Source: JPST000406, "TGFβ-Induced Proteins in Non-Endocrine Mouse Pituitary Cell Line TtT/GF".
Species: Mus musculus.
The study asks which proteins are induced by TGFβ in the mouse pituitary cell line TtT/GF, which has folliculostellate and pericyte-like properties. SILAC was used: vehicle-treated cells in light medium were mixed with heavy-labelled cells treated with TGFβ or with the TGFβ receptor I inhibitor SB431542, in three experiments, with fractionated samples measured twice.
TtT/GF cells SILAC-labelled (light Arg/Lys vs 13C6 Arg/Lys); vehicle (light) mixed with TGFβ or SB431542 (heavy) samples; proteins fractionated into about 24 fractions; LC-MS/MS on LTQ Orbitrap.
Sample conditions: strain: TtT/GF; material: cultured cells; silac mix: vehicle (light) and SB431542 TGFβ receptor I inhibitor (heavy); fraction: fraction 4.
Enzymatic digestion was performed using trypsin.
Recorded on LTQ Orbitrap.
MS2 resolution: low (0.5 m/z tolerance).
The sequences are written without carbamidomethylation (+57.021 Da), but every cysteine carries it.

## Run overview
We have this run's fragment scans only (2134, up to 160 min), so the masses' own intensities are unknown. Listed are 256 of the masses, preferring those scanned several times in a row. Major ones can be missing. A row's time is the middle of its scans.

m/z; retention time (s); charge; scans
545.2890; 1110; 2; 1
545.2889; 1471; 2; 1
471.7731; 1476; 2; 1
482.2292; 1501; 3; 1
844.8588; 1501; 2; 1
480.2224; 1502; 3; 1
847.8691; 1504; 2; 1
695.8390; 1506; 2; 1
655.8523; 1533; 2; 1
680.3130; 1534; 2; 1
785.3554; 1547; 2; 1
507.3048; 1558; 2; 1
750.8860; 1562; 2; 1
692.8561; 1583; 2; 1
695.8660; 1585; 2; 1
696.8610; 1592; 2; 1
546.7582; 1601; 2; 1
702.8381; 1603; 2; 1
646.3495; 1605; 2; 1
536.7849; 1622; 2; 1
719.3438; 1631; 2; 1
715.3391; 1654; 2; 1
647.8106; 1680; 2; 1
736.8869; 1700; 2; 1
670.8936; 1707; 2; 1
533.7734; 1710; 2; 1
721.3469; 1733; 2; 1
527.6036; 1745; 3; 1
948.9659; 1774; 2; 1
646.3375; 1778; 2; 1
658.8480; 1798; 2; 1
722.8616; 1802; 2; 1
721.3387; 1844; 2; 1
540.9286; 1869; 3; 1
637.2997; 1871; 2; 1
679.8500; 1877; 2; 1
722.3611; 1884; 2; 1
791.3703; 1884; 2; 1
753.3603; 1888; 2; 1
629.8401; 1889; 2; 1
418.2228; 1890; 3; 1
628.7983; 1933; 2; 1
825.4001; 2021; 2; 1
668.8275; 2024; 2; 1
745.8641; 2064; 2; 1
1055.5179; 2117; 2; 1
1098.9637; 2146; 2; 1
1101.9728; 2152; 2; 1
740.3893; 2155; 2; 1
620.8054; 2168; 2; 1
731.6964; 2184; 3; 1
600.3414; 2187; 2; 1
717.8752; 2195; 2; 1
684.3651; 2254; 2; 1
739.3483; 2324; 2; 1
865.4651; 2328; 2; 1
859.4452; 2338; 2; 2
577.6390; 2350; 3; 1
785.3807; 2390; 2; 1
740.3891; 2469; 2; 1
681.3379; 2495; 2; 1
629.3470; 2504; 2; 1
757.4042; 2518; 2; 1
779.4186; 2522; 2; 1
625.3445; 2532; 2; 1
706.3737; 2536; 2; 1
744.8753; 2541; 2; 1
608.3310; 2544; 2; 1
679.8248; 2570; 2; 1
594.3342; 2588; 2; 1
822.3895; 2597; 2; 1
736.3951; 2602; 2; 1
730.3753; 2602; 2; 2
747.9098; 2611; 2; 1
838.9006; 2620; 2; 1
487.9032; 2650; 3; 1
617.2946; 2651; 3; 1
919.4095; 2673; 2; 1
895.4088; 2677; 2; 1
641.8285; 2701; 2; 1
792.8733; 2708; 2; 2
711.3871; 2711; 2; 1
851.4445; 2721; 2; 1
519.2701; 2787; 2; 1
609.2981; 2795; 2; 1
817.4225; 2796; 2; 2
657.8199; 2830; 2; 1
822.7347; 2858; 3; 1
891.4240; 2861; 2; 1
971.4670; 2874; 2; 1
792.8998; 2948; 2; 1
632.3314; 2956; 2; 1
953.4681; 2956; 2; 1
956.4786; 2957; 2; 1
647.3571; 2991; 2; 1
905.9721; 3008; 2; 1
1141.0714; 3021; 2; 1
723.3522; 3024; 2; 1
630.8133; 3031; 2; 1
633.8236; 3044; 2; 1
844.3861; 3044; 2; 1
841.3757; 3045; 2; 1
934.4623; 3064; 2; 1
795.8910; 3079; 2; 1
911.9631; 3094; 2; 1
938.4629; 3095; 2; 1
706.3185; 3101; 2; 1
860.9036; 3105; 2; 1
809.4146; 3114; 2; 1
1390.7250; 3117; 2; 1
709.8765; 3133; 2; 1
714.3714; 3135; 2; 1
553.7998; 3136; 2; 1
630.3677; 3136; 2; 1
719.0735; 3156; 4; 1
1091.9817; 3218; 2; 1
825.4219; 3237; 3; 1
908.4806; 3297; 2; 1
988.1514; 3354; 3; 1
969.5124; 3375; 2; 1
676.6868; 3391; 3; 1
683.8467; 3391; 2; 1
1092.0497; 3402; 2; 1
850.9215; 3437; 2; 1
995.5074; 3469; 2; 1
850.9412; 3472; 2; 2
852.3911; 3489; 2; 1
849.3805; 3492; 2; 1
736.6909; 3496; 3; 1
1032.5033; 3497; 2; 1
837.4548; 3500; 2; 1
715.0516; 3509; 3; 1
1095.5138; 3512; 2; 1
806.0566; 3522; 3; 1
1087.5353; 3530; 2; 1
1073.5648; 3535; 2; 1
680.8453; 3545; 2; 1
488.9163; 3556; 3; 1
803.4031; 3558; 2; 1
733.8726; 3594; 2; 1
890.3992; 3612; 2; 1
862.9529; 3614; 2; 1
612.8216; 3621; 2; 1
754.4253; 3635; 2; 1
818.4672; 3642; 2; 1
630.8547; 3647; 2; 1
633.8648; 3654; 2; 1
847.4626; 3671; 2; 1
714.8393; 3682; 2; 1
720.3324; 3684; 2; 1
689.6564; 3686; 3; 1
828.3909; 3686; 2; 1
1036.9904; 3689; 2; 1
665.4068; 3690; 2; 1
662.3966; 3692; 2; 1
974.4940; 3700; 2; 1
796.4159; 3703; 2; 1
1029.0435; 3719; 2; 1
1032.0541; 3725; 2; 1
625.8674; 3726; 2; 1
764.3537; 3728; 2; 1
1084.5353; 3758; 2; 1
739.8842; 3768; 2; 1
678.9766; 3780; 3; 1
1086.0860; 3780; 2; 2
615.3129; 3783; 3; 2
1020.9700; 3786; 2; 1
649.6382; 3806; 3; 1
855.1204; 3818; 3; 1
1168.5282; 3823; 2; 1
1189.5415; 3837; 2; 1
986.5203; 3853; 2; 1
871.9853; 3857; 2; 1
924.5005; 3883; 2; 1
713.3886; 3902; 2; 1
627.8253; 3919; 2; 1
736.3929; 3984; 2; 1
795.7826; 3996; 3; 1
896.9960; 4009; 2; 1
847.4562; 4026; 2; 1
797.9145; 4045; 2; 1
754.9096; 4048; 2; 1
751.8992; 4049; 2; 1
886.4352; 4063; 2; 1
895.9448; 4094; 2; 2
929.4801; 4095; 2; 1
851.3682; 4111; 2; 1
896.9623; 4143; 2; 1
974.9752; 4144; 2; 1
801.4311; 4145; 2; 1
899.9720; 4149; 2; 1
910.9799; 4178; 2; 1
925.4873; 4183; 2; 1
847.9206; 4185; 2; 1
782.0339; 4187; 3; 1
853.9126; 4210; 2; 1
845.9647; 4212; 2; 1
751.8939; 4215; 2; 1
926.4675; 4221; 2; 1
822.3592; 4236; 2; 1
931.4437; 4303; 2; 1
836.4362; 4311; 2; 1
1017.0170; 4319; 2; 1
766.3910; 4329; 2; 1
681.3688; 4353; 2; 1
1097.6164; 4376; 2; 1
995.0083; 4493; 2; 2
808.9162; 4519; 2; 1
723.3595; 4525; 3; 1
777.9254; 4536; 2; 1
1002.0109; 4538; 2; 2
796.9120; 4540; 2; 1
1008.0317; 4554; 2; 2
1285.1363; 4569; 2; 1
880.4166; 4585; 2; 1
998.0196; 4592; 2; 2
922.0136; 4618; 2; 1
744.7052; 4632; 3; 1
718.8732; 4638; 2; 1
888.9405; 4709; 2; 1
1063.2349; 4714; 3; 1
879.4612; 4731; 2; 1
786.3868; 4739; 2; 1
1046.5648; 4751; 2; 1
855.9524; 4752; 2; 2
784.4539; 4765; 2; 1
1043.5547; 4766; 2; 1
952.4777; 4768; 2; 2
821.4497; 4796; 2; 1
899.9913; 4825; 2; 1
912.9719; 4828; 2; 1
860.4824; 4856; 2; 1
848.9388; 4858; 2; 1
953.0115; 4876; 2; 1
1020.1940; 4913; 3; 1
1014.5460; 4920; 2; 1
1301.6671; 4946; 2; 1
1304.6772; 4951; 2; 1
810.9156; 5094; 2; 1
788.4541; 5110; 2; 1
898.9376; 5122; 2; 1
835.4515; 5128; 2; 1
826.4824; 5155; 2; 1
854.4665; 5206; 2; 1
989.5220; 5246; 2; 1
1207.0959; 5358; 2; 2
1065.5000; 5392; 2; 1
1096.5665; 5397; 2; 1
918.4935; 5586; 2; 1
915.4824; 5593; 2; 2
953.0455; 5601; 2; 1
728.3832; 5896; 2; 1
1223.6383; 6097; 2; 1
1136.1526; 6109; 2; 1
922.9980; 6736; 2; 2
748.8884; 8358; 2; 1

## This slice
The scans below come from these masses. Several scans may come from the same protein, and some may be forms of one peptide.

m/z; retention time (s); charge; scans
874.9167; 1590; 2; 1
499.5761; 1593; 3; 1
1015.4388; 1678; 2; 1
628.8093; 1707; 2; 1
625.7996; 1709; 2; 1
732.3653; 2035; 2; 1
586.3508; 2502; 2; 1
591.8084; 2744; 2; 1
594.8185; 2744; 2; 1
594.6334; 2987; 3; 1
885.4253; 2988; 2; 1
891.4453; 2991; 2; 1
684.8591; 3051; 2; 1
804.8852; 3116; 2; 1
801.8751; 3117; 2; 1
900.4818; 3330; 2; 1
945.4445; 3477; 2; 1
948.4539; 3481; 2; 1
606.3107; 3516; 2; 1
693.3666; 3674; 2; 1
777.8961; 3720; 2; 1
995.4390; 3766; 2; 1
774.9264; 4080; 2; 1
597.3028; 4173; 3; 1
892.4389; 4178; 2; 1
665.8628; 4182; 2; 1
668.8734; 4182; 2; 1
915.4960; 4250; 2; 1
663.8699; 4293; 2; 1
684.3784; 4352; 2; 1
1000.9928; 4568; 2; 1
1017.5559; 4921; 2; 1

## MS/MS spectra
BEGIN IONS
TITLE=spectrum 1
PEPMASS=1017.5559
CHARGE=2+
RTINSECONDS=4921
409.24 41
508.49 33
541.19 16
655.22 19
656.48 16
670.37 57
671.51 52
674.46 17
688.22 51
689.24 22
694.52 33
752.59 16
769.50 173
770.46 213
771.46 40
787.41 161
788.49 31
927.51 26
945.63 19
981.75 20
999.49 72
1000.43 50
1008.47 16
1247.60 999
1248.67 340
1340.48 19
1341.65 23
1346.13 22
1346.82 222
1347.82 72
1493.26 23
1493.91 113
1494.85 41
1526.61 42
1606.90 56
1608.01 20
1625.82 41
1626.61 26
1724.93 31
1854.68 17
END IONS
Proposed sequence: NTVILFVPQQEAWVVER(+6) [99%]
Fragment assignments: [(409.24, "y3"), (508.49, "y4"), (670.37, "b6-H2O"), (688.22, "b6"), (689.24, "b6 13C"), (694.52, "y5"), (769.50, "b7-H2O"), (770.46, "b7-NH3"), (771.46, "b7-NH3 13C"), (787.41, "b7"), (788.49, "b7 13C"), (1247.60, "y10"), (1248.67, "y10 13C"), (1346.82, "y11"), (1347.82, "y11 13C"), (1493.91, "y12"), (1494.85, "y12 13C"), (1526.61, "b13"), (1606.90, "y13"), (1625.82, "b14"), (1724.93, "b15")]

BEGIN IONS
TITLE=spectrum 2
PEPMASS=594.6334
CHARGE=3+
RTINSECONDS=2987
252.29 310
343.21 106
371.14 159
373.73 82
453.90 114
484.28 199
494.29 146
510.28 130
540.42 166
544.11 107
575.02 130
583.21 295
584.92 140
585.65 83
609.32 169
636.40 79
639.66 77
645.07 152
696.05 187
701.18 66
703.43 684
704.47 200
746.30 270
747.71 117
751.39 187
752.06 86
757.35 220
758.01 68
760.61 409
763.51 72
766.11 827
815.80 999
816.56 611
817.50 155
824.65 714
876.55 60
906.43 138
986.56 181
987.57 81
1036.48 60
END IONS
Proposed sequence: K(+6)QELEEICHDLEAR(+6) [99%]
Fragment assignments: [(252.29, "y2"), (453.90, "y7(2+)"), (494.29, "y4"), (575.02, "y9(2+)"), (609.32, "y5"), (639.66, "y10(2+)"), (645.07, "b10(2+)"), (696.05, "y11(2+)"), (701.18, "b11(2+)"), (746.30, "y6"), (751.39, "y12-H2O(2+)"), (757.35, "b12-NH3(2+) or b12-H2O(2+)"), (760.61, "y12(2+)"), (763.51, "b6"), (766.11, "b12(2+)"), (824.65, "y13(2+)"), (876.55, "b7"), (906.43, "y7"), (1036.48, "b8")]

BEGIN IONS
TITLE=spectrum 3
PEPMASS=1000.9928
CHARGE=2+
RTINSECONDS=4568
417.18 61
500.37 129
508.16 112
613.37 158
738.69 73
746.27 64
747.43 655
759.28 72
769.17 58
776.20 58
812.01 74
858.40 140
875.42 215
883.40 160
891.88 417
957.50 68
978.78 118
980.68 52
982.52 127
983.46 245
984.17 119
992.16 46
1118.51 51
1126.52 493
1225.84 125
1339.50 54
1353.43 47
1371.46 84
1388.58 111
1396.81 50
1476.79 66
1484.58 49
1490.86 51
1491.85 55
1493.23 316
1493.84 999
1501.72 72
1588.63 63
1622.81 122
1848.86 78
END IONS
Proposed sequence: AFCEPGNVENNGVLSFIK(+6) [99%]
Fragment assignments: [(500.37, "y4"), (508.16, "b4"), (613.37, "y5"), (747.43, "y14(2+)"), (759.28, "b7-NH3"), (776.20, "b7"), (812.01, "y15(2+)"), (858.40, "b8-NH3"), (875.42, "b8"), (891.88, "y16(2+)"), (980.68, "y9-NH3"), (992.16, "p-H2O(2+)"), (1118.51, "b10"), (1126.52, "y10"), (1225.84, "y11"), (1371.46, "b13-NH3"), (1388.58, "b13"), (1396.81, "y13"), (1476.79, "y14-NH3"), (1484.58, "b14-NH3"), (1493.84, "y14"), (1501.72, "b14"), (1588.63, "b15"), (1622.81, "y15"), (1848.86, "b17")]

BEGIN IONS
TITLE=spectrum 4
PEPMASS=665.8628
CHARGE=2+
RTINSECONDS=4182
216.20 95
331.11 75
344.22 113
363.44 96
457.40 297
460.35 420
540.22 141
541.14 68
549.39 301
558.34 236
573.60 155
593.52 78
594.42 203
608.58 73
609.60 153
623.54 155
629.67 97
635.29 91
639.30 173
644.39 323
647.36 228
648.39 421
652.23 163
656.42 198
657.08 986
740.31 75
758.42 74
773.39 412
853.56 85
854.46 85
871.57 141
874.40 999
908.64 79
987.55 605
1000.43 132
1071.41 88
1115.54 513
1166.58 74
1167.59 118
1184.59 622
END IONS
Proposed sequence: TNQLTEALEAIK [99%]
Fragment assignments: [(216.20, "b2"), (331.11, "y3"), (344.22, "b3"), (457.40, "b4"), (460.35, "y4"), (540.22, "b5-H2O"), (558.34, "b5"), (573.60, "y5"), (644.39, "y6"), (657.08, "p-H2O(2+)"), (740.31, "b7-H2O"), (758.42, "b7"), (773.39, "y7"), (853.56, "b8-H2O"), (871.57, "b8"), (874.40, "y8"), (987.55, "y9"), (1000.43, "b9"), (1071.41, "b10"), (1115.54, "y10"), (1166.58, "b11-H2O"), (1167.59, "b11-NH3"), (1184.59, "b11")]

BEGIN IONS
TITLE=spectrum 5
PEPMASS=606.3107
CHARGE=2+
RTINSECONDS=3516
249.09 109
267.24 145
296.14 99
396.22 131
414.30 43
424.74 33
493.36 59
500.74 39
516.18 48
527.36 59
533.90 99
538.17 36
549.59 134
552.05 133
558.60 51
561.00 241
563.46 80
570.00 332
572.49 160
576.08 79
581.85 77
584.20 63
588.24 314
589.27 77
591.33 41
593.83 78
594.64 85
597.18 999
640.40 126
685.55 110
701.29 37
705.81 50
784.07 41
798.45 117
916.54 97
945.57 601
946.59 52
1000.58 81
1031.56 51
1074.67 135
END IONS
Proposed sequence: HEFLIFEDR(+6) [99%]
Fragment assignments: [(249.09, "b2-H2O"), (267.24, "b2"), (296.14, "y2"), (396.22, "b3-H2O"), (414.30, "b3"), (527.36, "b4"), (538.17, "y8(2+)"), (572.49, "y4"), (597.18, "p-H2O(2+)"), (640.40, "b5"), (685.55, "y5"), (798.45, "y6"), (916.54, "b7"), (945.57, "y7"), (946.59, "y7 13C"), (1031.56, "b8"), (1074.67, "y8")]

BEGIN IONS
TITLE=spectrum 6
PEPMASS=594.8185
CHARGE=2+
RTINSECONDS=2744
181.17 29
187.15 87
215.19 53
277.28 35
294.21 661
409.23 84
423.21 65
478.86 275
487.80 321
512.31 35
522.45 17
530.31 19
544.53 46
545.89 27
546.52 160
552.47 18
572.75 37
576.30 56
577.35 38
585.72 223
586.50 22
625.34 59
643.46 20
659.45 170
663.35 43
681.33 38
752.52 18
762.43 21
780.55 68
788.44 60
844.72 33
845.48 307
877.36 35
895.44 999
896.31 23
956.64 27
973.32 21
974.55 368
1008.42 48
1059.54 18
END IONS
Proposed sequence: TLEGELHDLR(+6) [99%]
Fragment assignments: [(181.17, "y1"), (187.15, "a2"), (215.19, "b2"), (277.28, "y2-NH3"), (294.21, "y2"), (409.23, "y3"), (423.21, "y7(2+)"), (478.86, "y8-H2O(2+)"), (487.80, "y8(2+)"), (512.31, "b5-H2O"), (530.31, "b5"), (544.53, "y9(2+)"), (546.52, "y4"), (585.72, "p-H2O(2+)"), (625.34, "b6-H2O"), (643.46, "b6"), (659.45, "y5"), (762.43, "b7-H2O"), (780.55, "b7"), (788.44, "y6"), (845.48, "y7"), (877.36, "b8-H2O"), (895.44, "b8"), (896.31, "b8 13C"), (956.64, "y8-H2O"), (974.55, "y8"), (1008.42, "b9")]

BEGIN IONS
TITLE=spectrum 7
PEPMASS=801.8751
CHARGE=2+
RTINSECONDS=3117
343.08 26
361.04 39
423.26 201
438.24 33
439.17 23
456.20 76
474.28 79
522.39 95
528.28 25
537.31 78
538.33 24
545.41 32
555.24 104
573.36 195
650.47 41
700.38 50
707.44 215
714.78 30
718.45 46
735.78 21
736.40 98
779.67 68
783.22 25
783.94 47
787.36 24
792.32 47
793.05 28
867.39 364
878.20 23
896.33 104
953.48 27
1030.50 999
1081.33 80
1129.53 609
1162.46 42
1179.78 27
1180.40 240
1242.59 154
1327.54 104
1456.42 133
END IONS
Proposed sequence: SSGEIVYCGQVFEK [99%]
Fragment assignments: [(343.08, "b4-H2O"), (361.04, "b4"), (423.26, "y3"), (456.20, "b5-H2O"), (474.28, "b5"), (522.39, "y4"), (545.41, "a6"), (555.24, "b6-H2O"), (573.36, "b6"), (650.47, "y5"), (707.44, "y6"), (714.78, "y12(2+)"), (718.45, "b7-H2O"), (736.40, "b7"), (793.05, "p-H2O(2+)"), (867.39, "y7"), (878.20, "b8-H2O"), (896.33, "b8"), (953.48, "b9"), (1030.50, "y8"), (1081.33, "b10"), (1129.53, "y9"), (1162.46, "b11-H2O"), (1180.40, "b11"), (1242.59, "y10"), (1327.54, "b12"), (1456.42, "b13")]

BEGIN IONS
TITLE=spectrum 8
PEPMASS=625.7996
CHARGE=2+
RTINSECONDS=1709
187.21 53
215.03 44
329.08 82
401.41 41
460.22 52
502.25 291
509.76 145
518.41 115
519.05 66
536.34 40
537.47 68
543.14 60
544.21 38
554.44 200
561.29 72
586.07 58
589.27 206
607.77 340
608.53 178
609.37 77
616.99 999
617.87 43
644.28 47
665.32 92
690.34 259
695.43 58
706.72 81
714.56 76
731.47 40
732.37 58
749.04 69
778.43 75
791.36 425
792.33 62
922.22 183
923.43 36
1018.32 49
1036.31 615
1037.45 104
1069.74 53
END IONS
Proposed sequence: TLNMTTSPEEK [99%]
Fragment assignments: [(187.21, "a2"), (215.03, "b2"), (329.08, "b3"), (460.22, "b4"), (502.25, "y4"), (509.76, "y9-H2O(2+)"), (561.29, "b5"), (589.27, "y5"), (616.99, "p-H2O(2+)"), (644.28, "b6-H2O"), (690.34, "y6"), (731.47, "b7-H2O"), (732.37, "b7-NH3"), (791.36, "y7"), (792.33, "y7 13C"), (922.22, "y8"), (1036.31, "y9"), (1037.45, "y9 13C")]

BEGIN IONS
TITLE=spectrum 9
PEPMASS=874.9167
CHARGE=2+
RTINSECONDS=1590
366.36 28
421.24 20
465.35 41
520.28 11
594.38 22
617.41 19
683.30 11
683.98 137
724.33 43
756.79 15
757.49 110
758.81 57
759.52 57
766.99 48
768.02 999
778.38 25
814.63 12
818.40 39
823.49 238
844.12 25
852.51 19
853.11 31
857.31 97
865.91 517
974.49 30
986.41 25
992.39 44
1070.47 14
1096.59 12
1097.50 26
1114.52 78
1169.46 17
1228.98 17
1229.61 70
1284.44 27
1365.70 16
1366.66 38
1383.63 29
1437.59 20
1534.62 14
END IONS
Proposed sequence: ITPAHDQNDYEVGQR(+6) [99%]
Fragment assignments: [(366.36, "y3"), (465.35, "y4"), (520.28, "b5"), (594.38, "y5"), (617.41, "b6-H2O"), (683.98, "y11(2+)"), (757.49, "y6"), (768.02, "y13(2+)"), (818.40, "y14(2+)"), (865.91, "p-H2O(2+)"), (974.49, "b9-H2O"), (986.41, "y8"), (992.39, "b9"), (1096.59, "y9-H2O"), (1097.50, "y9-NH3"), (1114.52, "y9"), (1229.61, "y10"), (1284.44, "b11"), (1365.70, "b12-H2O"), (1383.63, "b12"), (1437.59, "y12")]

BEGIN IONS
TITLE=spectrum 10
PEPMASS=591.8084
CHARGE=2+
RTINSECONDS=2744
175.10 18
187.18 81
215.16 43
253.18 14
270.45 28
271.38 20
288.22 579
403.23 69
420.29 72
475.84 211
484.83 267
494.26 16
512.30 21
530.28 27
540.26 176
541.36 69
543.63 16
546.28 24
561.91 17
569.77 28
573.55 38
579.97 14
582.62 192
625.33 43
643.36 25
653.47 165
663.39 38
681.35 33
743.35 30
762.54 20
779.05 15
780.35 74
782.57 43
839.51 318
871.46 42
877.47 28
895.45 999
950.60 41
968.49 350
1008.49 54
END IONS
Compared with scan 6, this peptide measures about 6.02 Da lighter. Shared peaks include that scan's b2, b5, b6, b7, b8 and b9. Shifted by that mass: that scan's y1 to 175.10, y2 to 288.22, y3 to 403.23, y4 to 540.26, y5 to 653.47.
Proposed sequence: TLEGELHDLR [99%]
Fragment assignments: [(175.10, "y1"), (187.18, "a2"), (215.16, "b2"), (288.22, "y2"), (403.23, "y3"), (420.29, "y7(2+)"), (475.84, "y8-H2O(2+)"), (484.83, "y8(2+)"), (512.30, "b5-H2O"), (530.28, "b5"), (540.26, "y4"), (582.62, "p-H2O(2+)"), (625.33, "b6-H2O"), (643.36, "b6"), (653.47, "y5"), (780.35, "b7"), (782.57, "y6"), (839.51, "y7"), (877.47, "b8-H2O"), (895.45, "b8"), (950.60, "y8-H2O"), (968.49, "y8"), (1008.49, "b9")]

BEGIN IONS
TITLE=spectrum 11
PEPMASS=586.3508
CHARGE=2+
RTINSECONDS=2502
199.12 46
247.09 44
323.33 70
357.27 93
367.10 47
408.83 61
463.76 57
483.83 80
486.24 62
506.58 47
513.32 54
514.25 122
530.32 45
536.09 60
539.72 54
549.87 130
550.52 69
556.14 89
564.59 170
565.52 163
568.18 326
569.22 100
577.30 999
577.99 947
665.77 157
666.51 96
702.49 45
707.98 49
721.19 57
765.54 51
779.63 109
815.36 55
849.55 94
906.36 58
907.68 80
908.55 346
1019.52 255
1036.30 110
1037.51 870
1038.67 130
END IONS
Proposed sequence: K(+6)EELTLEGIK(+6) [99%]
Fragment assignments: [(247.09, "b2-NH3"), (323.33, "y3"), (506.58, "b4"), (577.30, "p-H2O(2+)"), (666.51, "y6"), (702.49, "b6-H2O"), (779.63, "y7"), (849.55, "b7"), (908.55, "y8"), (1019.52, "b9"), (1037.51, "y9"), (1038.67, "y9 13C")]

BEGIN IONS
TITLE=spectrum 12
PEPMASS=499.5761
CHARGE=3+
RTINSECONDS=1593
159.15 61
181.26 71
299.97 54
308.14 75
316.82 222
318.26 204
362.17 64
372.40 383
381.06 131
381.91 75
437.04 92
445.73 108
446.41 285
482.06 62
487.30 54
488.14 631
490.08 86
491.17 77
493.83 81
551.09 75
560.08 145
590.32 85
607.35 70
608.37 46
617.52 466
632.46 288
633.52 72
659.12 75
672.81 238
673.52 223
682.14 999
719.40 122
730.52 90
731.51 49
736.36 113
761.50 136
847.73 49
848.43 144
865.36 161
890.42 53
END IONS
Proposed sequence: K(+6)EDEVEEWQHR(+6) [99%]
Fragment assignments: [(159.15, "Imm-W"), (181.26, "y1"), (316.82, "y4(2+)"), (318.26, "y2"), (362.17, "b3-NH3"), (372.40, "y5-H2O(2+)"), (381.06, "y5(2+)"), (445.73, "y6(2+)"), (446.41, "y3"), (493.83, "p-H2O(3+)"), (560.08, "y8(2+)"), (590.32, "b9(2+)"), (607.35, "b5"), (617.52, "y9(2+)"), (632.46, "y4"), (633.52, "y4 13C"), (659.12, "b10(2+)"), (682.14, "y10(2+)"), (719.40, "b6-NH3"), (736.36, "b6"), (761.50, "y5"), (865.36, "b7"), (890.42, "y6")]

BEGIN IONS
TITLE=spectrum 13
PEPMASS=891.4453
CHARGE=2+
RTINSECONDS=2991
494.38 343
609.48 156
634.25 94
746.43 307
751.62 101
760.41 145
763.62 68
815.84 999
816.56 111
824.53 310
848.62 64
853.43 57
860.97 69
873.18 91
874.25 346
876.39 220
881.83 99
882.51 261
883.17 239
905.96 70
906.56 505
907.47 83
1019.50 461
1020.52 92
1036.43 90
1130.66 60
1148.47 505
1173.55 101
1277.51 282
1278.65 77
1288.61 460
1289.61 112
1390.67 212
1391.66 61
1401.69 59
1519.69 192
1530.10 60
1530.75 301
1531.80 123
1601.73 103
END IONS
The same neutral mass as scan 2, in a different charge state and at about the same time. Recurring here: that scan's b7, b8, y4, y5, y6, y7, y12(2+) and y13(2+).
Proposed sequence: K(+6)QELEEICHDLEAR(+6) [99%]
Fragment assignments: [(494.38, "y4"), (609.48, "y5"), (634.25, "b5"), (746.43, "y6"), (760.41, "y12(2+)"), (824.53, "y13(2+)"), (848.62, "a7"), (876.39, "b7"), (882.51, "p-H2O(2+)"), (906.56, "y7"), (907.47, "y7 13C"), (1019.50, "y8"), (1020.52, "y8 13C"), (1036.43, "b8"), (1130.66, "y9-H2O"), (1148.47, "y9"), (1173.55, "b9"), (1277.51, "y10"), (1278.65, "y10 13C"), (1288.61, "b10"), (1289.61, "b10 13C"), (1390.67, "y11"), (1391.66, "y11 13C"), (1401.69, "b11"), (1519.69, "y12"), (1530.75, "b12"), (1531.80, "b12 13C"), (1601.73, "b13")]

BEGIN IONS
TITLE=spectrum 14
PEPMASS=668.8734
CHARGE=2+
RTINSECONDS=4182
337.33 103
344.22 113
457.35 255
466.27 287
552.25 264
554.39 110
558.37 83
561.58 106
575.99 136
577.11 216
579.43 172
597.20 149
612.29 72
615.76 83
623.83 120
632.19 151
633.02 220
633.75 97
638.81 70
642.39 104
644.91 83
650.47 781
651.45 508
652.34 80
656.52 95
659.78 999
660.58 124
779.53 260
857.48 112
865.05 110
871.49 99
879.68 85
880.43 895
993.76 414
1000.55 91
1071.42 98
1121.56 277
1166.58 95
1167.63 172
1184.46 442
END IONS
Against scan 4, the neutral mass is about 6.02 Da heavier. The peaks in common include scan 4's b3, b4, b5, b8, b9, b10 and b11. Moved by the same mass: scan 4's y3 to 337.33, y4 to 466.27, y5 to 579.43, y6 to 650.47, y7 to 779.53.
Proposed sequence: TNQLTEALEAIK(+6) [99%]
Fragment assignments: [(337.33, "y3"), (344.22, "b3"), (457.35, "b4"), (466.27, "y4"), (558.37, "b5"), (579.43, "y5"), (650.47, "y6"), (659.78, "p-H2O(2+)"), (779.53, "y7"), (871.49, "b8"), (880.43, "y8"), (993.76, "y9"), (1000.55, "b9"), (1071.42, "b10"), (1121.56, "y10"), (1166.58, "b11-H2O"), (1167.63, "b11-NH3"), (1184.46, "b11")]

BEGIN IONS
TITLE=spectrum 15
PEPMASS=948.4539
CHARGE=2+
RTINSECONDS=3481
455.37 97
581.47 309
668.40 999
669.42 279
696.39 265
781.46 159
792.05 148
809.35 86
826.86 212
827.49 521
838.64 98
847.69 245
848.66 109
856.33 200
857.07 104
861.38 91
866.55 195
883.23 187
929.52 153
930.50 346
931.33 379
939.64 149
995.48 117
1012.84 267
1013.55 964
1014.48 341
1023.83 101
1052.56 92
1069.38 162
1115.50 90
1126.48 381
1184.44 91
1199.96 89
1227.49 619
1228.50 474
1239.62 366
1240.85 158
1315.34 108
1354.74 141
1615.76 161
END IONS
Proposed sequence: IAENNDLLWMDYHQK(+6) [99%]
Fragment assignments: [(581.47, "y4"), (696.39, "y5"), (792.05, "y12(2+)"), (809.35, "y6-H2O"), (827.49, "y6"), (856.33, "y13(2+)"), (866.55, "b8-NH3"), (883.23, "b8 or y14-H2O(2+)"), (939.64, "p-H2O(2+)"), (995.48, "y7-H2O"), (1013.55, "y7"), (1014.48, "y7 13C"), (1052.56, "b9-NH3"), (1069.38, "b9"), (1126.48, "y8"), (1239.62, "y9"), (1354.74, "y10"), (1615.76, "b13")]

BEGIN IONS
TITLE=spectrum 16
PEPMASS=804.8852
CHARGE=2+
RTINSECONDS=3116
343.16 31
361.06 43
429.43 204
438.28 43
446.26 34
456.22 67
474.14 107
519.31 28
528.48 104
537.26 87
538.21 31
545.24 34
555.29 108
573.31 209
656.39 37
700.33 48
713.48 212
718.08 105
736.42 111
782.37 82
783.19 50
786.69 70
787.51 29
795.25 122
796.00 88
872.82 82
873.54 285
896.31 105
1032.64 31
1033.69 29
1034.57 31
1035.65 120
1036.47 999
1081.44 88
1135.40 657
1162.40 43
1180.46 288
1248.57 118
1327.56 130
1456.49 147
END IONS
Relative to scan 7, the neutral mass is about 6.02 Da heavier. The peaks in common include scan 7's b5, b6, b7, b8, b10, b11, b12 and b13. Moved by the same mass: that scan's y3 to 429.43, y4 to 528.48, y5 to 656.39, y6 to 713.48, y7 to 873.54.
Proposed sequence: SSGEIVYCGQVFEK(+6) [99%]
Fragment assignments: [(343.16, "b4-H2O"), (361.06, "b4"), (429.43, "y3"), (446.26, "a5"), (456.22, "b5-H2O"), (474.14, "b5"), (528.48, "y4"), (545.24, "a6"), (555.29, "b6-H2O"), (573.31, "b6"), (656.39, "y5"), (713.48, "y6"), (718.08, "y12(2+)"), (736.42, "b7"), (796.00, "p-H2O(2+)"), (873.54, "y7"), (896.31, "b8"), (1036.47, "y8"), (1081.44, "b10"), (1135.40, "y9"), (1162.40, "b11-H2O"), (1180.46, "b11"), (1248.57, "y10"), (1327.56, "b12"), (1456.49, "b13")]

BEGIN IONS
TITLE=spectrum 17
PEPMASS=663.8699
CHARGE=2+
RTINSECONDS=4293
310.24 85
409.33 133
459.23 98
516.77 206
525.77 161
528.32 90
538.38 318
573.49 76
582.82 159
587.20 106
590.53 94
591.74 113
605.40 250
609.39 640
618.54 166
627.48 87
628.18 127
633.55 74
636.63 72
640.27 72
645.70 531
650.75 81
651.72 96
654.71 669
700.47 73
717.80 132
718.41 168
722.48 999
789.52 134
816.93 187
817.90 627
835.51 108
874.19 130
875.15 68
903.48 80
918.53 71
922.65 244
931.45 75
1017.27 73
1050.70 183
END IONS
Proposed sequence: YLQSLLAEVER(+6) [99%]
Fragment assignments: [(310.24, "y2"), (409.33, "y3"), (525.77, "y9(2+)"), (538.38, "y4"), (573.49, "y10-H2O(2+)"), (605.40, "b5"), (609.39, "y5"), (654.71, "p-H2O(2+)"), (700.47, "b6-H2O"), (718.41, "b6"), (722.48, "y6"), (789.52, "b7"), (835.51, "y7"), (918.53, "b8"), (922.65, "y8"), (1050.70, "y9")]

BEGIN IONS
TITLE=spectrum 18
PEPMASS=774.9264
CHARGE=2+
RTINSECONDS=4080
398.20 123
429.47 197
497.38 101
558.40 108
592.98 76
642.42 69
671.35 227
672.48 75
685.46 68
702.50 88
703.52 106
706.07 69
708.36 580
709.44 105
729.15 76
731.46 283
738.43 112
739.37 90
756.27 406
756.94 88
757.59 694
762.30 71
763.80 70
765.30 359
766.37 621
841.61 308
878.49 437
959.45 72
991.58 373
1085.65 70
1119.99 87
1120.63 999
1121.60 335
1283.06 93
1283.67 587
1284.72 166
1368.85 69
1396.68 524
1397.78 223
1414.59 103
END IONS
Proposed sequence: GMLR(+6)EDAVLEYLK(+6) [99%]
Fragment assignments: [(429.47, "y3"), (558.40, "y4"), (642.42, "b11(2+)"), (671.35, "y5"), (672.48, "y5 13C"), (708.36, "b6"), (709.44, "b6 13C"), (762.30, "b7-NH3"), (766.37, "p-H2O(2+)"), (841.61, "y7"), (878.49, "b8"), (991.58, "b9"), (1085.65, "y9"), (1120.63, "b10"), (1121.60, "b10 13C"), (1283.67, "b11"), (1284.72, "b11 13C"), (1368.85, "a12"), (1396.68, "b12"), (1397.78, "b12 13C")]

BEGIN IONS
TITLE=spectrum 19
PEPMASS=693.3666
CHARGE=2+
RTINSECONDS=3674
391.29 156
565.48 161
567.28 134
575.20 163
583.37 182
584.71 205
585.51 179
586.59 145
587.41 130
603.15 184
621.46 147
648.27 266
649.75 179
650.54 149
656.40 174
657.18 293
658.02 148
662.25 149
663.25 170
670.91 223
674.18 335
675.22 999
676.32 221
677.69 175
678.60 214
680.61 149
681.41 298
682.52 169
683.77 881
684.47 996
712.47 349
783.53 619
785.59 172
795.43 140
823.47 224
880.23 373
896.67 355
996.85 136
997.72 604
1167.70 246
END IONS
Proposed sequence: SMGLTLAESELTK(+6) [99%]
Fragment assignments: [(565.48, "y5-H2O"), (583.37, "y5"), (584.71, "y11(2+)"), (656.40, "b7-H2O"), (674.18, "b7"), (684.47, "p-H2O(2+)"), (712.47, "y6"), (783.53, "y7"), (785.59, "b8-H2O"), (896.67, "y8"), (997.72, "y9"), (1167.70, "y11")]

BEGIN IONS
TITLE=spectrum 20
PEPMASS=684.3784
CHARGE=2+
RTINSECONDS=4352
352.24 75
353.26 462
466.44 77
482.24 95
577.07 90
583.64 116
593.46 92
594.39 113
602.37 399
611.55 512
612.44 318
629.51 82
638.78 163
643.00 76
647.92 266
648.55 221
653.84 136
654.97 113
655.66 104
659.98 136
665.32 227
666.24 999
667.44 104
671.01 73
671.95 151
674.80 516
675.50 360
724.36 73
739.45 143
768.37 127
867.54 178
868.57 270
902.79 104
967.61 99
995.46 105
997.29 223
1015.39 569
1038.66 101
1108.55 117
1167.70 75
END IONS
Proposed sequence: VTEAVECLLSLK(+6) [99%]
Fragment assignments: [(353.26, "y3"), (466.44, "y4"), (482.24, "b5-H2O"), (629.51, "b6"), (675.50, "p-H2O(2+)"), (739.45, "y6"), (868.57, "y7"), (967.61, "y8"), (1015.39, "b9"), (1038.66, "y9"), (1167.70, "y10")]

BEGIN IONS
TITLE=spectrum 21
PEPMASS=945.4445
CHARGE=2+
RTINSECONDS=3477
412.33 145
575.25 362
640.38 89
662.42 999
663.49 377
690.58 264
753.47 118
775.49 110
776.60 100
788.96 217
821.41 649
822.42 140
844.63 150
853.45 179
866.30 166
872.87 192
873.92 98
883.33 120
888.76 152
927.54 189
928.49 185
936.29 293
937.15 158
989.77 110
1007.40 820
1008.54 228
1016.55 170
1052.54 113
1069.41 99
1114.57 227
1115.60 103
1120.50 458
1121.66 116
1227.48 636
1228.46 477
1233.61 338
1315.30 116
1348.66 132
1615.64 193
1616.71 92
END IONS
Compared with scan 15, this peptide measures about 6.02 Da lighter. Shared peaks include that scan's b9 and b13. Shifted by that mass: that scan's y4 to 575.25, y6 to 821.41, y7 to 1007.40, y8 to 1120.50, y9 to 1233.61.
Proposed sequence: IAENNDLLWMDYHQK [99%]
Fragment assignments: [(412.33, "y3"), (575.25, "y4"), (640.38, "b6-NH3"), (788.96, "y12(2+)"), (821.41, "y6"), (822.42, "y6 13C"), (853.45, "y13(2+)"), (883.33, "b8"), (936.29, "p-H2O(2+)"), (1007.40, "y7"), (1008.54, "y7 13C"), (1052.54, "b9-NH3"), (1069.41, "b9"), (1120.50, "y8"), (1121.66, "y8 13C"), (1233.61, "y9"), (1348.66, "y10"), (1615.64, "b13"), (1616.71, "b13 13C")]

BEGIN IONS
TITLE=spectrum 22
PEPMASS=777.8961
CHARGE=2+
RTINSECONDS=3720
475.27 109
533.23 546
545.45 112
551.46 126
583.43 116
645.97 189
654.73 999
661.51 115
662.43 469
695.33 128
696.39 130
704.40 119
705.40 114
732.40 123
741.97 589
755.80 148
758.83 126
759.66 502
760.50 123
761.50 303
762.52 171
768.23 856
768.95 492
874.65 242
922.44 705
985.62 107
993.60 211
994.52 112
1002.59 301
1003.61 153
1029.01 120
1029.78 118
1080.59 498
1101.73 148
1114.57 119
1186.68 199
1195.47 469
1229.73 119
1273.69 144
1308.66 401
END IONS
Proposed sequence: FVLDSAFLEGGHEK(+6) [99%]
Fragment assignments: [(475.27, "b4"), (533.23, "y5"), (645.97, "y12-H2O(2+)"), (654.73, "y12(2+)"), (662.43, "y6"), (704.40, "y13(2+)"), (768.95, "p-H2O(2+)"), (922.44, "y8"), (993.60, "y9"), (994.52, "y9 13C"), (1080.59, "y10"), (1195.47, "y11"), (1273.69, "b12"), (1308.66, "y12")]

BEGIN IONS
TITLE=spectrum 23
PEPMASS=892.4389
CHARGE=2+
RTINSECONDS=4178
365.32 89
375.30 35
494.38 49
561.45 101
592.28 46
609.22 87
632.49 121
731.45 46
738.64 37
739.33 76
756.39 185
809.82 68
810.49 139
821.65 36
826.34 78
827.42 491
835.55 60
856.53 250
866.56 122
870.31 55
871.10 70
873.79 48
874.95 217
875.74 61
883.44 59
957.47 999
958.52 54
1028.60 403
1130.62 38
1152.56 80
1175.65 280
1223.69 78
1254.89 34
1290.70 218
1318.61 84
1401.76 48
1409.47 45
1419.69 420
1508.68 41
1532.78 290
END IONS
Proposed sequence: NHIEDFAPEVAWVTR [99%]
Fragment assignments: [(365.32, "b3"), (375.30, "y3"), (494.38, "b4"), (561.45, "y4"), (592.28, "b5-NH3"), (609.22, "b5"), (632.49, "y5"), (731.45, "y6"), (739.33, "b6-NH3"), (756.39, "b6"), (810.49, "b7-NH3"), (827.42, "b7"), (835.55, "y14(2+)"), (883.44, "p-H2O(2+)"), (957.47, "y8"), (958.52, "y8 13C"), (1028.60, "y9"), (1152.56, "b10"), (1175.65, "y10"), (1223.69, "b11"), (1290.70, "y11"), (1401.76, "y12-H2O"), (1419.69, "y12"), (1508.68, "b13"), (1532.78, "y13")]

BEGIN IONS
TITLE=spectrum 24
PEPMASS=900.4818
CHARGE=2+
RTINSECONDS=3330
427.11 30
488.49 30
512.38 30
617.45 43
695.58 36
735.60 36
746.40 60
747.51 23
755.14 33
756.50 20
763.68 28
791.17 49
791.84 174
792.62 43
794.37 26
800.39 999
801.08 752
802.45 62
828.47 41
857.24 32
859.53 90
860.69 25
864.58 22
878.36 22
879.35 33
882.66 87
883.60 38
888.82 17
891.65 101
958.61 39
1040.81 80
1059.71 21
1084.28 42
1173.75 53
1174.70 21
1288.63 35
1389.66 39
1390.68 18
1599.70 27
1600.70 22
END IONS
Proposed sequence: TVPLTDNTVIEEHLGR(+6) [99%]
Fragment assignments: [(488.49, "y4"), (512.38, "b5"), (617.45, "y5"), (695.58, "y12(2+)"), (746.40, "y6"), (747.51, "y6 13C"), (791.84, "y14-H2O(2+) or y14-NH3(2+)"), (800.39, "y14(2+)"), (859.53, "y7"), (860.69, "y7 13C"), (891.65, "p-H2O(2+)"), (958.61, "y8"), (1059.71, "y9"), (1173.75, "y10"), (1174.70, "y10 13C"), (1288.63, "y11"), (1389.66, "y12"), (1390.68, "y12 13C"), (1599.70, "y14"), (1600.70, "y14 13C")]

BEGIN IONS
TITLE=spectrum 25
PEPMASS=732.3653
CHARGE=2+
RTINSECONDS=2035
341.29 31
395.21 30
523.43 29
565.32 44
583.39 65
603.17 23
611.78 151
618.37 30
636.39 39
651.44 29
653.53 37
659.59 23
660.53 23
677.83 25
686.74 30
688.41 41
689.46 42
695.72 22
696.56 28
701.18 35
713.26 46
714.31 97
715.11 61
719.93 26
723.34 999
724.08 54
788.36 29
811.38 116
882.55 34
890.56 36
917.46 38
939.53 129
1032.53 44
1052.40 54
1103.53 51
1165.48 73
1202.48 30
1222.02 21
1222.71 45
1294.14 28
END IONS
Proposed sequence: QLGPEGACQQLEK(+6) [99%]
Fragment assignments: [(395.21, "y3"), (523.43, "y4"), (565.32, "b6-NH3"), (583.39, "y10(2+)"), (611.78, "y11(2+)"), (636.39, "b7-NH3"), (651.44, "y5"), (653.53, "b7"), (723.34, "p-H2O(2+)"), (811.38, "y6"), (882.55, "y7"), (939.53, "y8"), (1052.40, "b10-NH3"), (1222.71, "y11")]

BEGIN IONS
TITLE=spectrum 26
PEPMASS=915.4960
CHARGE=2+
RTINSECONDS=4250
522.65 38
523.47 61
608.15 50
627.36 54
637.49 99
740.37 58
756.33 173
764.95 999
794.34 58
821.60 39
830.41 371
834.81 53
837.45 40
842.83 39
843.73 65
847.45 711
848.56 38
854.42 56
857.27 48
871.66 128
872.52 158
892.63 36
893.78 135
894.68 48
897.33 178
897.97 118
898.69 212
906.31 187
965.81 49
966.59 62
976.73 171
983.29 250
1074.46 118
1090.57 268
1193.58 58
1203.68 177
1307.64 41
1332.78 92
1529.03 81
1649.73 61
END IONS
Proposed sequence: VAMPVELNEPLNTLQR(+6) [99%]
Fragment assignments: [(523.47, "y4"), (627.36, "b6"), (637.49, "y5"), (740.37, "b7"), (764.95, "y13(2+)"), (821.60, "y14-H2O(2+)"), (830.41, "y14(2+)"), (837.45, "b8-NH3"), (847.45, "y7"), (848.56, "y7 13C"), (854.42, "b8"), (906.31, "p-H2O(2+)"), (966.59, "b9-NH3"), (976.73, "y8"), (983.29, "b9"), (1090.57, "y9"), (1193.58, "b11"), (1203.68, "y10"), (1307.64, "b12"), (1332.78, "y11"), (1529.03, "y13"), (1649.73, "b15")]

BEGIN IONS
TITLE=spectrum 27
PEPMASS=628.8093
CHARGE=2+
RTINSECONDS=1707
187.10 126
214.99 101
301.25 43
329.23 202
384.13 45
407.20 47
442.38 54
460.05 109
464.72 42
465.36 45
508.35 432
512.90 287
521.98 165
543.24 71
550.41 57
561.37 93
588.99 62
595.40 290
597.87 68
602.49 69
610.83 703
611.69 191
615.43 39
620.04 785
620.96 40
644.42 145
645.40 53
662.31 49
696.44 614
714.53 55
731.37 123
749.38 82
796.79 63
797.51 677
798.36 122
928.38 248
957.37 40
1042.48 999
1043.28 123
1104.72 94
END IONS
Compared with scan 8, the neutral mass is about 6.02 Da heavier. Recurring here: scan 8's b3 and b5. Shifted by that mass: scan 8's y4 to 508.35, y5 to 595.40, y6 to 696.44, y7 to 797.51, y8 to 928.38.
Proposed sequence: TLNMTTSPEEK(+6) [99%]
Fragment assignments: [(187.10, "a2"), (301.25, "a3"), (329.23, "b3"), (442.38, "b4-H2O"), (464.72, "y8(2+)"), (508.35, "y4"), (512.90, "y9-H2O(2+)"), (521.98, "y9(2+)"), (543.24, "b5-H2O"), (561.37, "b5"), (595.40, "y5"), (620.04, "p-H2O(2+)"), (644.42, "b6-H2O"), (662.31, "b6"), (696.44, "y6"), (731.37, "b7-H2O"), (749.38, "b7"), (797.51, "y7"), (798.36, "y7 13C"), (928.38, "y8"), (957.37, "b9-H2O"), (1042.48, "y9"), (1043.28, "y9 13C"), (1104.72, "b10")]

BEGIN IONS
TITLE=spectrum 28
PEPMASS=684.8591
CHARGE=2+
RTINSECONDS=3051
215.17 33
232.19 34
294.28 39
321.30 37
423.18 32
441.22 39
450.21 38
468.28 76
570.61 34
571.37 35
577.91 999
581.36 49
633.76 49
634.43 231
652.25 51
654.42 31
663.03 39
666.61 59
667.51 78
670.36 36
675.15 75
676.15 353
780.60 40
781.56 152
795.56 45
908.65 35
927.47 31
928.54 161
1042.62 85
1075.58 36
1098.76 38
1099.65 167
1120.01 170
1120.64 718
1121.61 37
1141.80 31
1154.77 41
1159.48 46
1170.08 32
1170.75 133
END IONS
Proposed sequence: TPAGNFVTLEEGK(+6) [99%]
Fragment assignments: [(321.30, "y3-H2O"), (423.18, "b5-H2O"), (441.22, "b5"), (450.21, "y4-H2O"), (468.28, "y4"), (571.37, "b6-NH3"), (581.36, "y5"), (634.43, "y12(2+)"), (670.36, "b7-NH3"), (676.15, "p-H2O(2+)"), (781.56, "y7"), (928.54, "y8"), (1042.62, "y9"), (1099.65, "y10"), (1159.48, "b11"), (1170.75, "y11")]

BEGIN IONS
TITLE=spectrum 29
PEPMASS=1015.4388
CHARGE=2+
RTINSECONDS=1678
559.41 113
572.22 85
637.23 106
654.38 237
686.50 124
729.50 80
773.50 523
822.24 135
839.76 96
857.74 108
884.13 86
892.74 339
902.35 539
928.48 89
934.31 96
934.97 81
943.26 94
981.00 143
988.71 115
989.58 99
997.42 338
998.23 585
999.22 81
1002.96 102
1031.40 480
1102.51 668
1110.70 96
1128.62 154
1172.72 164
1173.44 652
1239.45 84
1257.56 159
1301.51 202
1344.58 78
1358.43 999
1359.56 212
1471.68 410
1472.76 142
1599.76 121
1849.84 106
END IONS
Proposed sequence: SGTGQQLGQAAEESNCCAR(+6) [99%]
Fragment assignments: [(559.41, "b6"), (572.22, "y4"), (654.38, "b7-H2O"), (686.50, "y5"), (729.50, "b8"), (773.50, "y6"), (884.13, "y16-H2O(2+)"), (892.74, "y16(2+)"), (902.35, "y7"), (928.48, "b10"), (1031.40, "y8"), (1102.51, "y9"), (1110.70, "b12-H2O"), (1128.62, "b12"), (1173.44, "y10"), (1239.45, "b13-H2O"), (1257.56, "b13"), (1301.51, "y11"), (1344.58, "b14"), (1358.43, "y12"), (1359.56, "y12 13C"), (1471.68, "y13"), (1472.76, "y13 13C"), (1599.76, "y14"), (1849.84, "b18")]

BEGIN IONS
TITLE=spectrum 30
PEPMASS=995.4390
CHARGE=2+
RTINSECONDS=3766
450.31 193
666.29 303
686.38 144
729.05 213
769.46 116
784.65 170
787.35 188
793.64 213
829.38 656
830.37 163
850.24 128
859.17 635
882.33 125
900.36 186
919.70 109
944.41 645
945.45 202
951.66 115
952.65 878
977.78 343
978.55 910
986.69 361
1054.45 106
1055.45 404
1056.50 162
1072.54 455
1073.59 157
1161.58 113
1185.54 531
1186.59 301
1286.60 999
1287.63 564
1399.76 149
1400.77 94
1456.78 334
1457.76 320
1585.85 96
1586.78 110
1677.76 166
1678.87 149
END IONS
Proposed sequence: SWMEGLTLQDYSEHCK(+6) [99%]
Fragment assignments: [(450.31, "y3"), (666.29, "y5"), (686.38, "b6-H2O"), (729.05, "y12(2+)"), (787.35, "b7-H2O"), (793.64, "y13(2+)"), (829.38, "y6"), (830.37, "y6 13C"), (859.17, "y14(2+)"), (900.36, "b8-H2O"), (919.70, "b15(2+)"), (944.41, "y7"), (945.45, "y7 13C"), (986.69, "p-H2O(2+)"), (1054.45, "y8-H2O"), (1055.45, "y8-NH3"), (1056.50, "y8-NH3 13C"), (1072.54, "y8"), (1073.59, "y8 13C"), (1161.58, "b10"), (1185.54, "y9"), (1186.59, "y9 13C"), (1286.60, "y10"), (1287.63, "y10 13C"), (1399.76, "y11"), (1400.77, "y11 13C"), (1456.78, "y12"), (1457.76, "y12 13C"), (1585.85, "y13"), (1586.78, "y13 13C"), (1677.76, "b14"), (1678.87, "b14 13C")]

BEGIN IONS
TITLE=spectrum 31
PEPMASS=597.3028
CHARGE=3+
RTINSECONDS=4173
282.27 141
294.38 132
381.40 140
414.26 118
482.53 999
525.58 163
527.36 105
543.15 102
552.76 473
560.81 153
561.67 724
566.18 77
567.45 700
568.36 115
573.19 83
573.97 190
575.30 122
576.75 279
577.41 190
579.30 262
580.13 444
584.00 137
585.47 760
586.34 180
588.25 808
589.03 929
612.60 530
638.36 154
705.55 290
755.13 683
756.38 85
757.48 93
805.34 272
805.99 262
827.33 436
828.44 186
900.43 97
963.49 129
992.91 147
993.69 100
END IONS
Compared with scan 23, this peptide measures about 6.02 Da heavier. The peaks in common include that scan's b6 and b7. Moved by the same mass: scan 23's y3 to 381.40, y4 to 567.45, y5 to 638.36, y8 to 963.49.
Proposed sequence: NHIEDFAPEVAWVTR(+6) [99%]
Fragment assignments: [(282.27, "y2"), (381.40, "y3"), (414.26, "b7(2+)"), (482.53, "y8(2+)"), (527.36, "b9(2+)"), (567.45, "y4"), (568.36, "y4 13C"), (576.75, "b10(2+)"), (612.60, "b11(2+)"), (638.36, "y5"), (705.55, "b12(2+)"), (755.13, "b13(2+)"), (756.38, "b6"), (805.34, "b14(2+)"), (827.33, "b7"), (828.44, "b7 13C"), (963.49, "y8")]

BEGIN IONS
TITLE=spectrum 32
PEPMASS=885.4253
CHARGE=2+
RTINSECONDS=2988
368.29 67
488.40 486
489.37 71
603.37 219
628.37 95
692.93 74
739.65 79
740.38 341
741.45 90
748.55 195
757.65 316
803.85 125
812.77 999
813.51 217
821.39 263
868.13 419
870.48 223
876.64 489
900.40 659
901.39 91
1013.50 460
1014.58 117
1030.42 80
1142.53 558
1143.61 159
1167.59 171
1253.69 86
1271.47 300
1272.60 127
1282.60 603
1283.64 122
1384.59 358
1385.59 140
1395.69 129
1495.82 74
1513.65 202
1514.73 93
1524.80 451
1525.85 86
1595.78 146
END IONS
Proposed sequence: KQELEEICHDLEAR [99%]
Fragment assignments: [(368.29, "b3-H2O"), (488.40, "y4"), (489.37, "y4 13C"), (603.37, "y5"), (628.37, "b5"), (692.93, "y11(2+)"), (740.38, "y6"), (741.45, "y6 13C"), (748.55, "y12-H2O(2+)"), (757.65, "y12(2+)"), (821.39, "y13(2+)"), (870.48, "b7"), (876.64, "p-H2O(2+)"), (900.40, "y7"), (901.39, "y7 13C"), (1013.50, "y8"), (1014.58, "y8 13C"), (1030.42, "b8"), (1142.53, "y9"), (1143.61, "y9 13C"), (1167.59, "b9"), (1271.47, "y10"), (1272.60, "y10 13C"), (1282.60, "b10"), (1283.64, "b10 13C"), (1384.59, "y11"), (1385.59, "y11 13C"), (1395.69, "b11"), (1495.82, "y12-H2O"), (1513.65, "y12"), (1514.73, "y12 13C"), (1524.80, "b12"), (1525.85, "b12 13C"), (1595.78, "b13")]

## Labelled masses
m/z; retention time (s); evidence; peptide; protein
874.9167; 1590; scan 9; ITPAHDQNDYEVGQR(+6); Vars1
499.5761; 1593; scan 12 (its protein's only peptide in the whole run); K(+6)EDEVEEWQHR(+6); Ezr (rests on one peptide)
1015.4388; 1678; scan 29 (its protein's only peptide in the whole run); SGTGQQLGQAAEESNCCAR(+6); Plscr3 (rests on one peptide)
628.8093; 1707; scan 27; TLNMTTSPEEK(+6); Gmps
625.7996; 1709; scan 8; TLNMTTSPEEK; Gmps
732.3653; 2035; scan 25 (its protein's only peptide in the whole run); QLGPEGACQQLEK(+6); Tp53bp1 (rests on one peptide)
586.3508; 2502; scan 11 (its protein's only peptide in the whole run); K(+6)EELTLEGIK(+6); Eif4a2 (rests on one peptide)
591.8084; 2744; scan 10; TLEGELHDLR; Lmna
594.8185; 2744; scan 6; TLEGELHDLR(+6); Lmna
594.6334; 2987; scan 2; K(+6)QELEEICHDLEAR(+6); Myh9
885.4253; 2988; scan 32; KQELEEICHDLEAR; Myh9
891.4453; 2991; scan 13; K(+6)QELEEICHDLEAR(+6); Myh9
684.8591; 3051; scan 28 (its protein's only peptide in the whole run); TPAGNFVTLEEGK(+6); Nampt (rests on one peptide)
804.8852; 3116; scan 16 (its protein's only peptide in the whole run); SSGEIVYCGQVFEK(+6); Rpl18a (rests on one peptide)
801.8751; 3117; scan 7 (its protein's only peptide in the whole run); SSGEIVYCGQVFEK; Rpl18a (rests on one peptide)
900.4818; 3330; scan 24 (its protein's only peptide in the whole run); TVPLTDNTVIEEHLGR(+6); Rpl7l1 (rests on one peptide)
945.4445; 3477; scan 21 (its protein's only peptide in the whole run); IAENNDLLWMDYHQK; Bin1 (rests on one peptide)
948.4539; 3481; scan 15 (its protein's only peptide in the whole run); IAENNDLLWMDYHQK(+6); Bin1 (rests on one peptide)
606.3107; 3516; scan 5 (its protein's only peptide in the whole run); HEFLIFEDR(+6); Umps (rests on one peptide)
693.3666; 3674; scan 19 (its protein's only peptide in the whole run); SMGLTLAESELTK(+6); Arhgef12 (rests on one peptide)
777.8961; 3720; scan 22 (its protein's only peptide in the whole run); FVLDSAFLEGGHEK(+6); Prorsd1 (rests on one peptide)
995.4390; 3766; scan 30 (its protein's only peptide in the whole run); SWMEGLTLQDYSEHCK(+6); Psmd14 (rests on one peptide)
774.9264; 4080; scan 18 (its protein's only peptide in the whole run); GMLR(+6)EDAVLEYLK(+6); Msn (rests on one peptide)
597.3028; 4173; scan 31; NHIEDFAPEVAWVTR(+6); Eprs1
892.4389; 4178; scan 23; NHIEDFAPEVAWVTR; Eprs1
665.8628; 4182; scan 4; TNQLTEALEAIK; Golgb1
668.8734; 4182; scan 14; TNQLTEALEAIK(+6); Golgb1
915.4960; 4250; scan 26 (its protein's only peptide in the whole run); VAMPVELNEPLNTLQR(+6); Osbpl3 (rests on one peptide)
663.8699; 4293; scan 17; YLQSLLAEVER(+6); Luc7l3
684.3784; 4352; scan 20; VTEAVECLLSLK(+6); Eprs1
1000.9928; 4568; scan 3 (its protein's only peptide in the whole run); AFCEPGNVENNGVLSFIK(+6); Yars1 (rests on one peptide)
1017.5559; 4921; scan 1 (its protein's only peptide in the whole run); NTVILFVPQQEAWVVER(+6); Stoml2 (rests on one peptide)

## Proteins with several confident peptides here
- Scans 20, 23 and 31: 2 peptides of Bifunctional glutamate/proline--tRNA ligase (Eprs1, Q8CGC7). These scans cover residues 850-861 and 1092-1106 of its 1512 residues.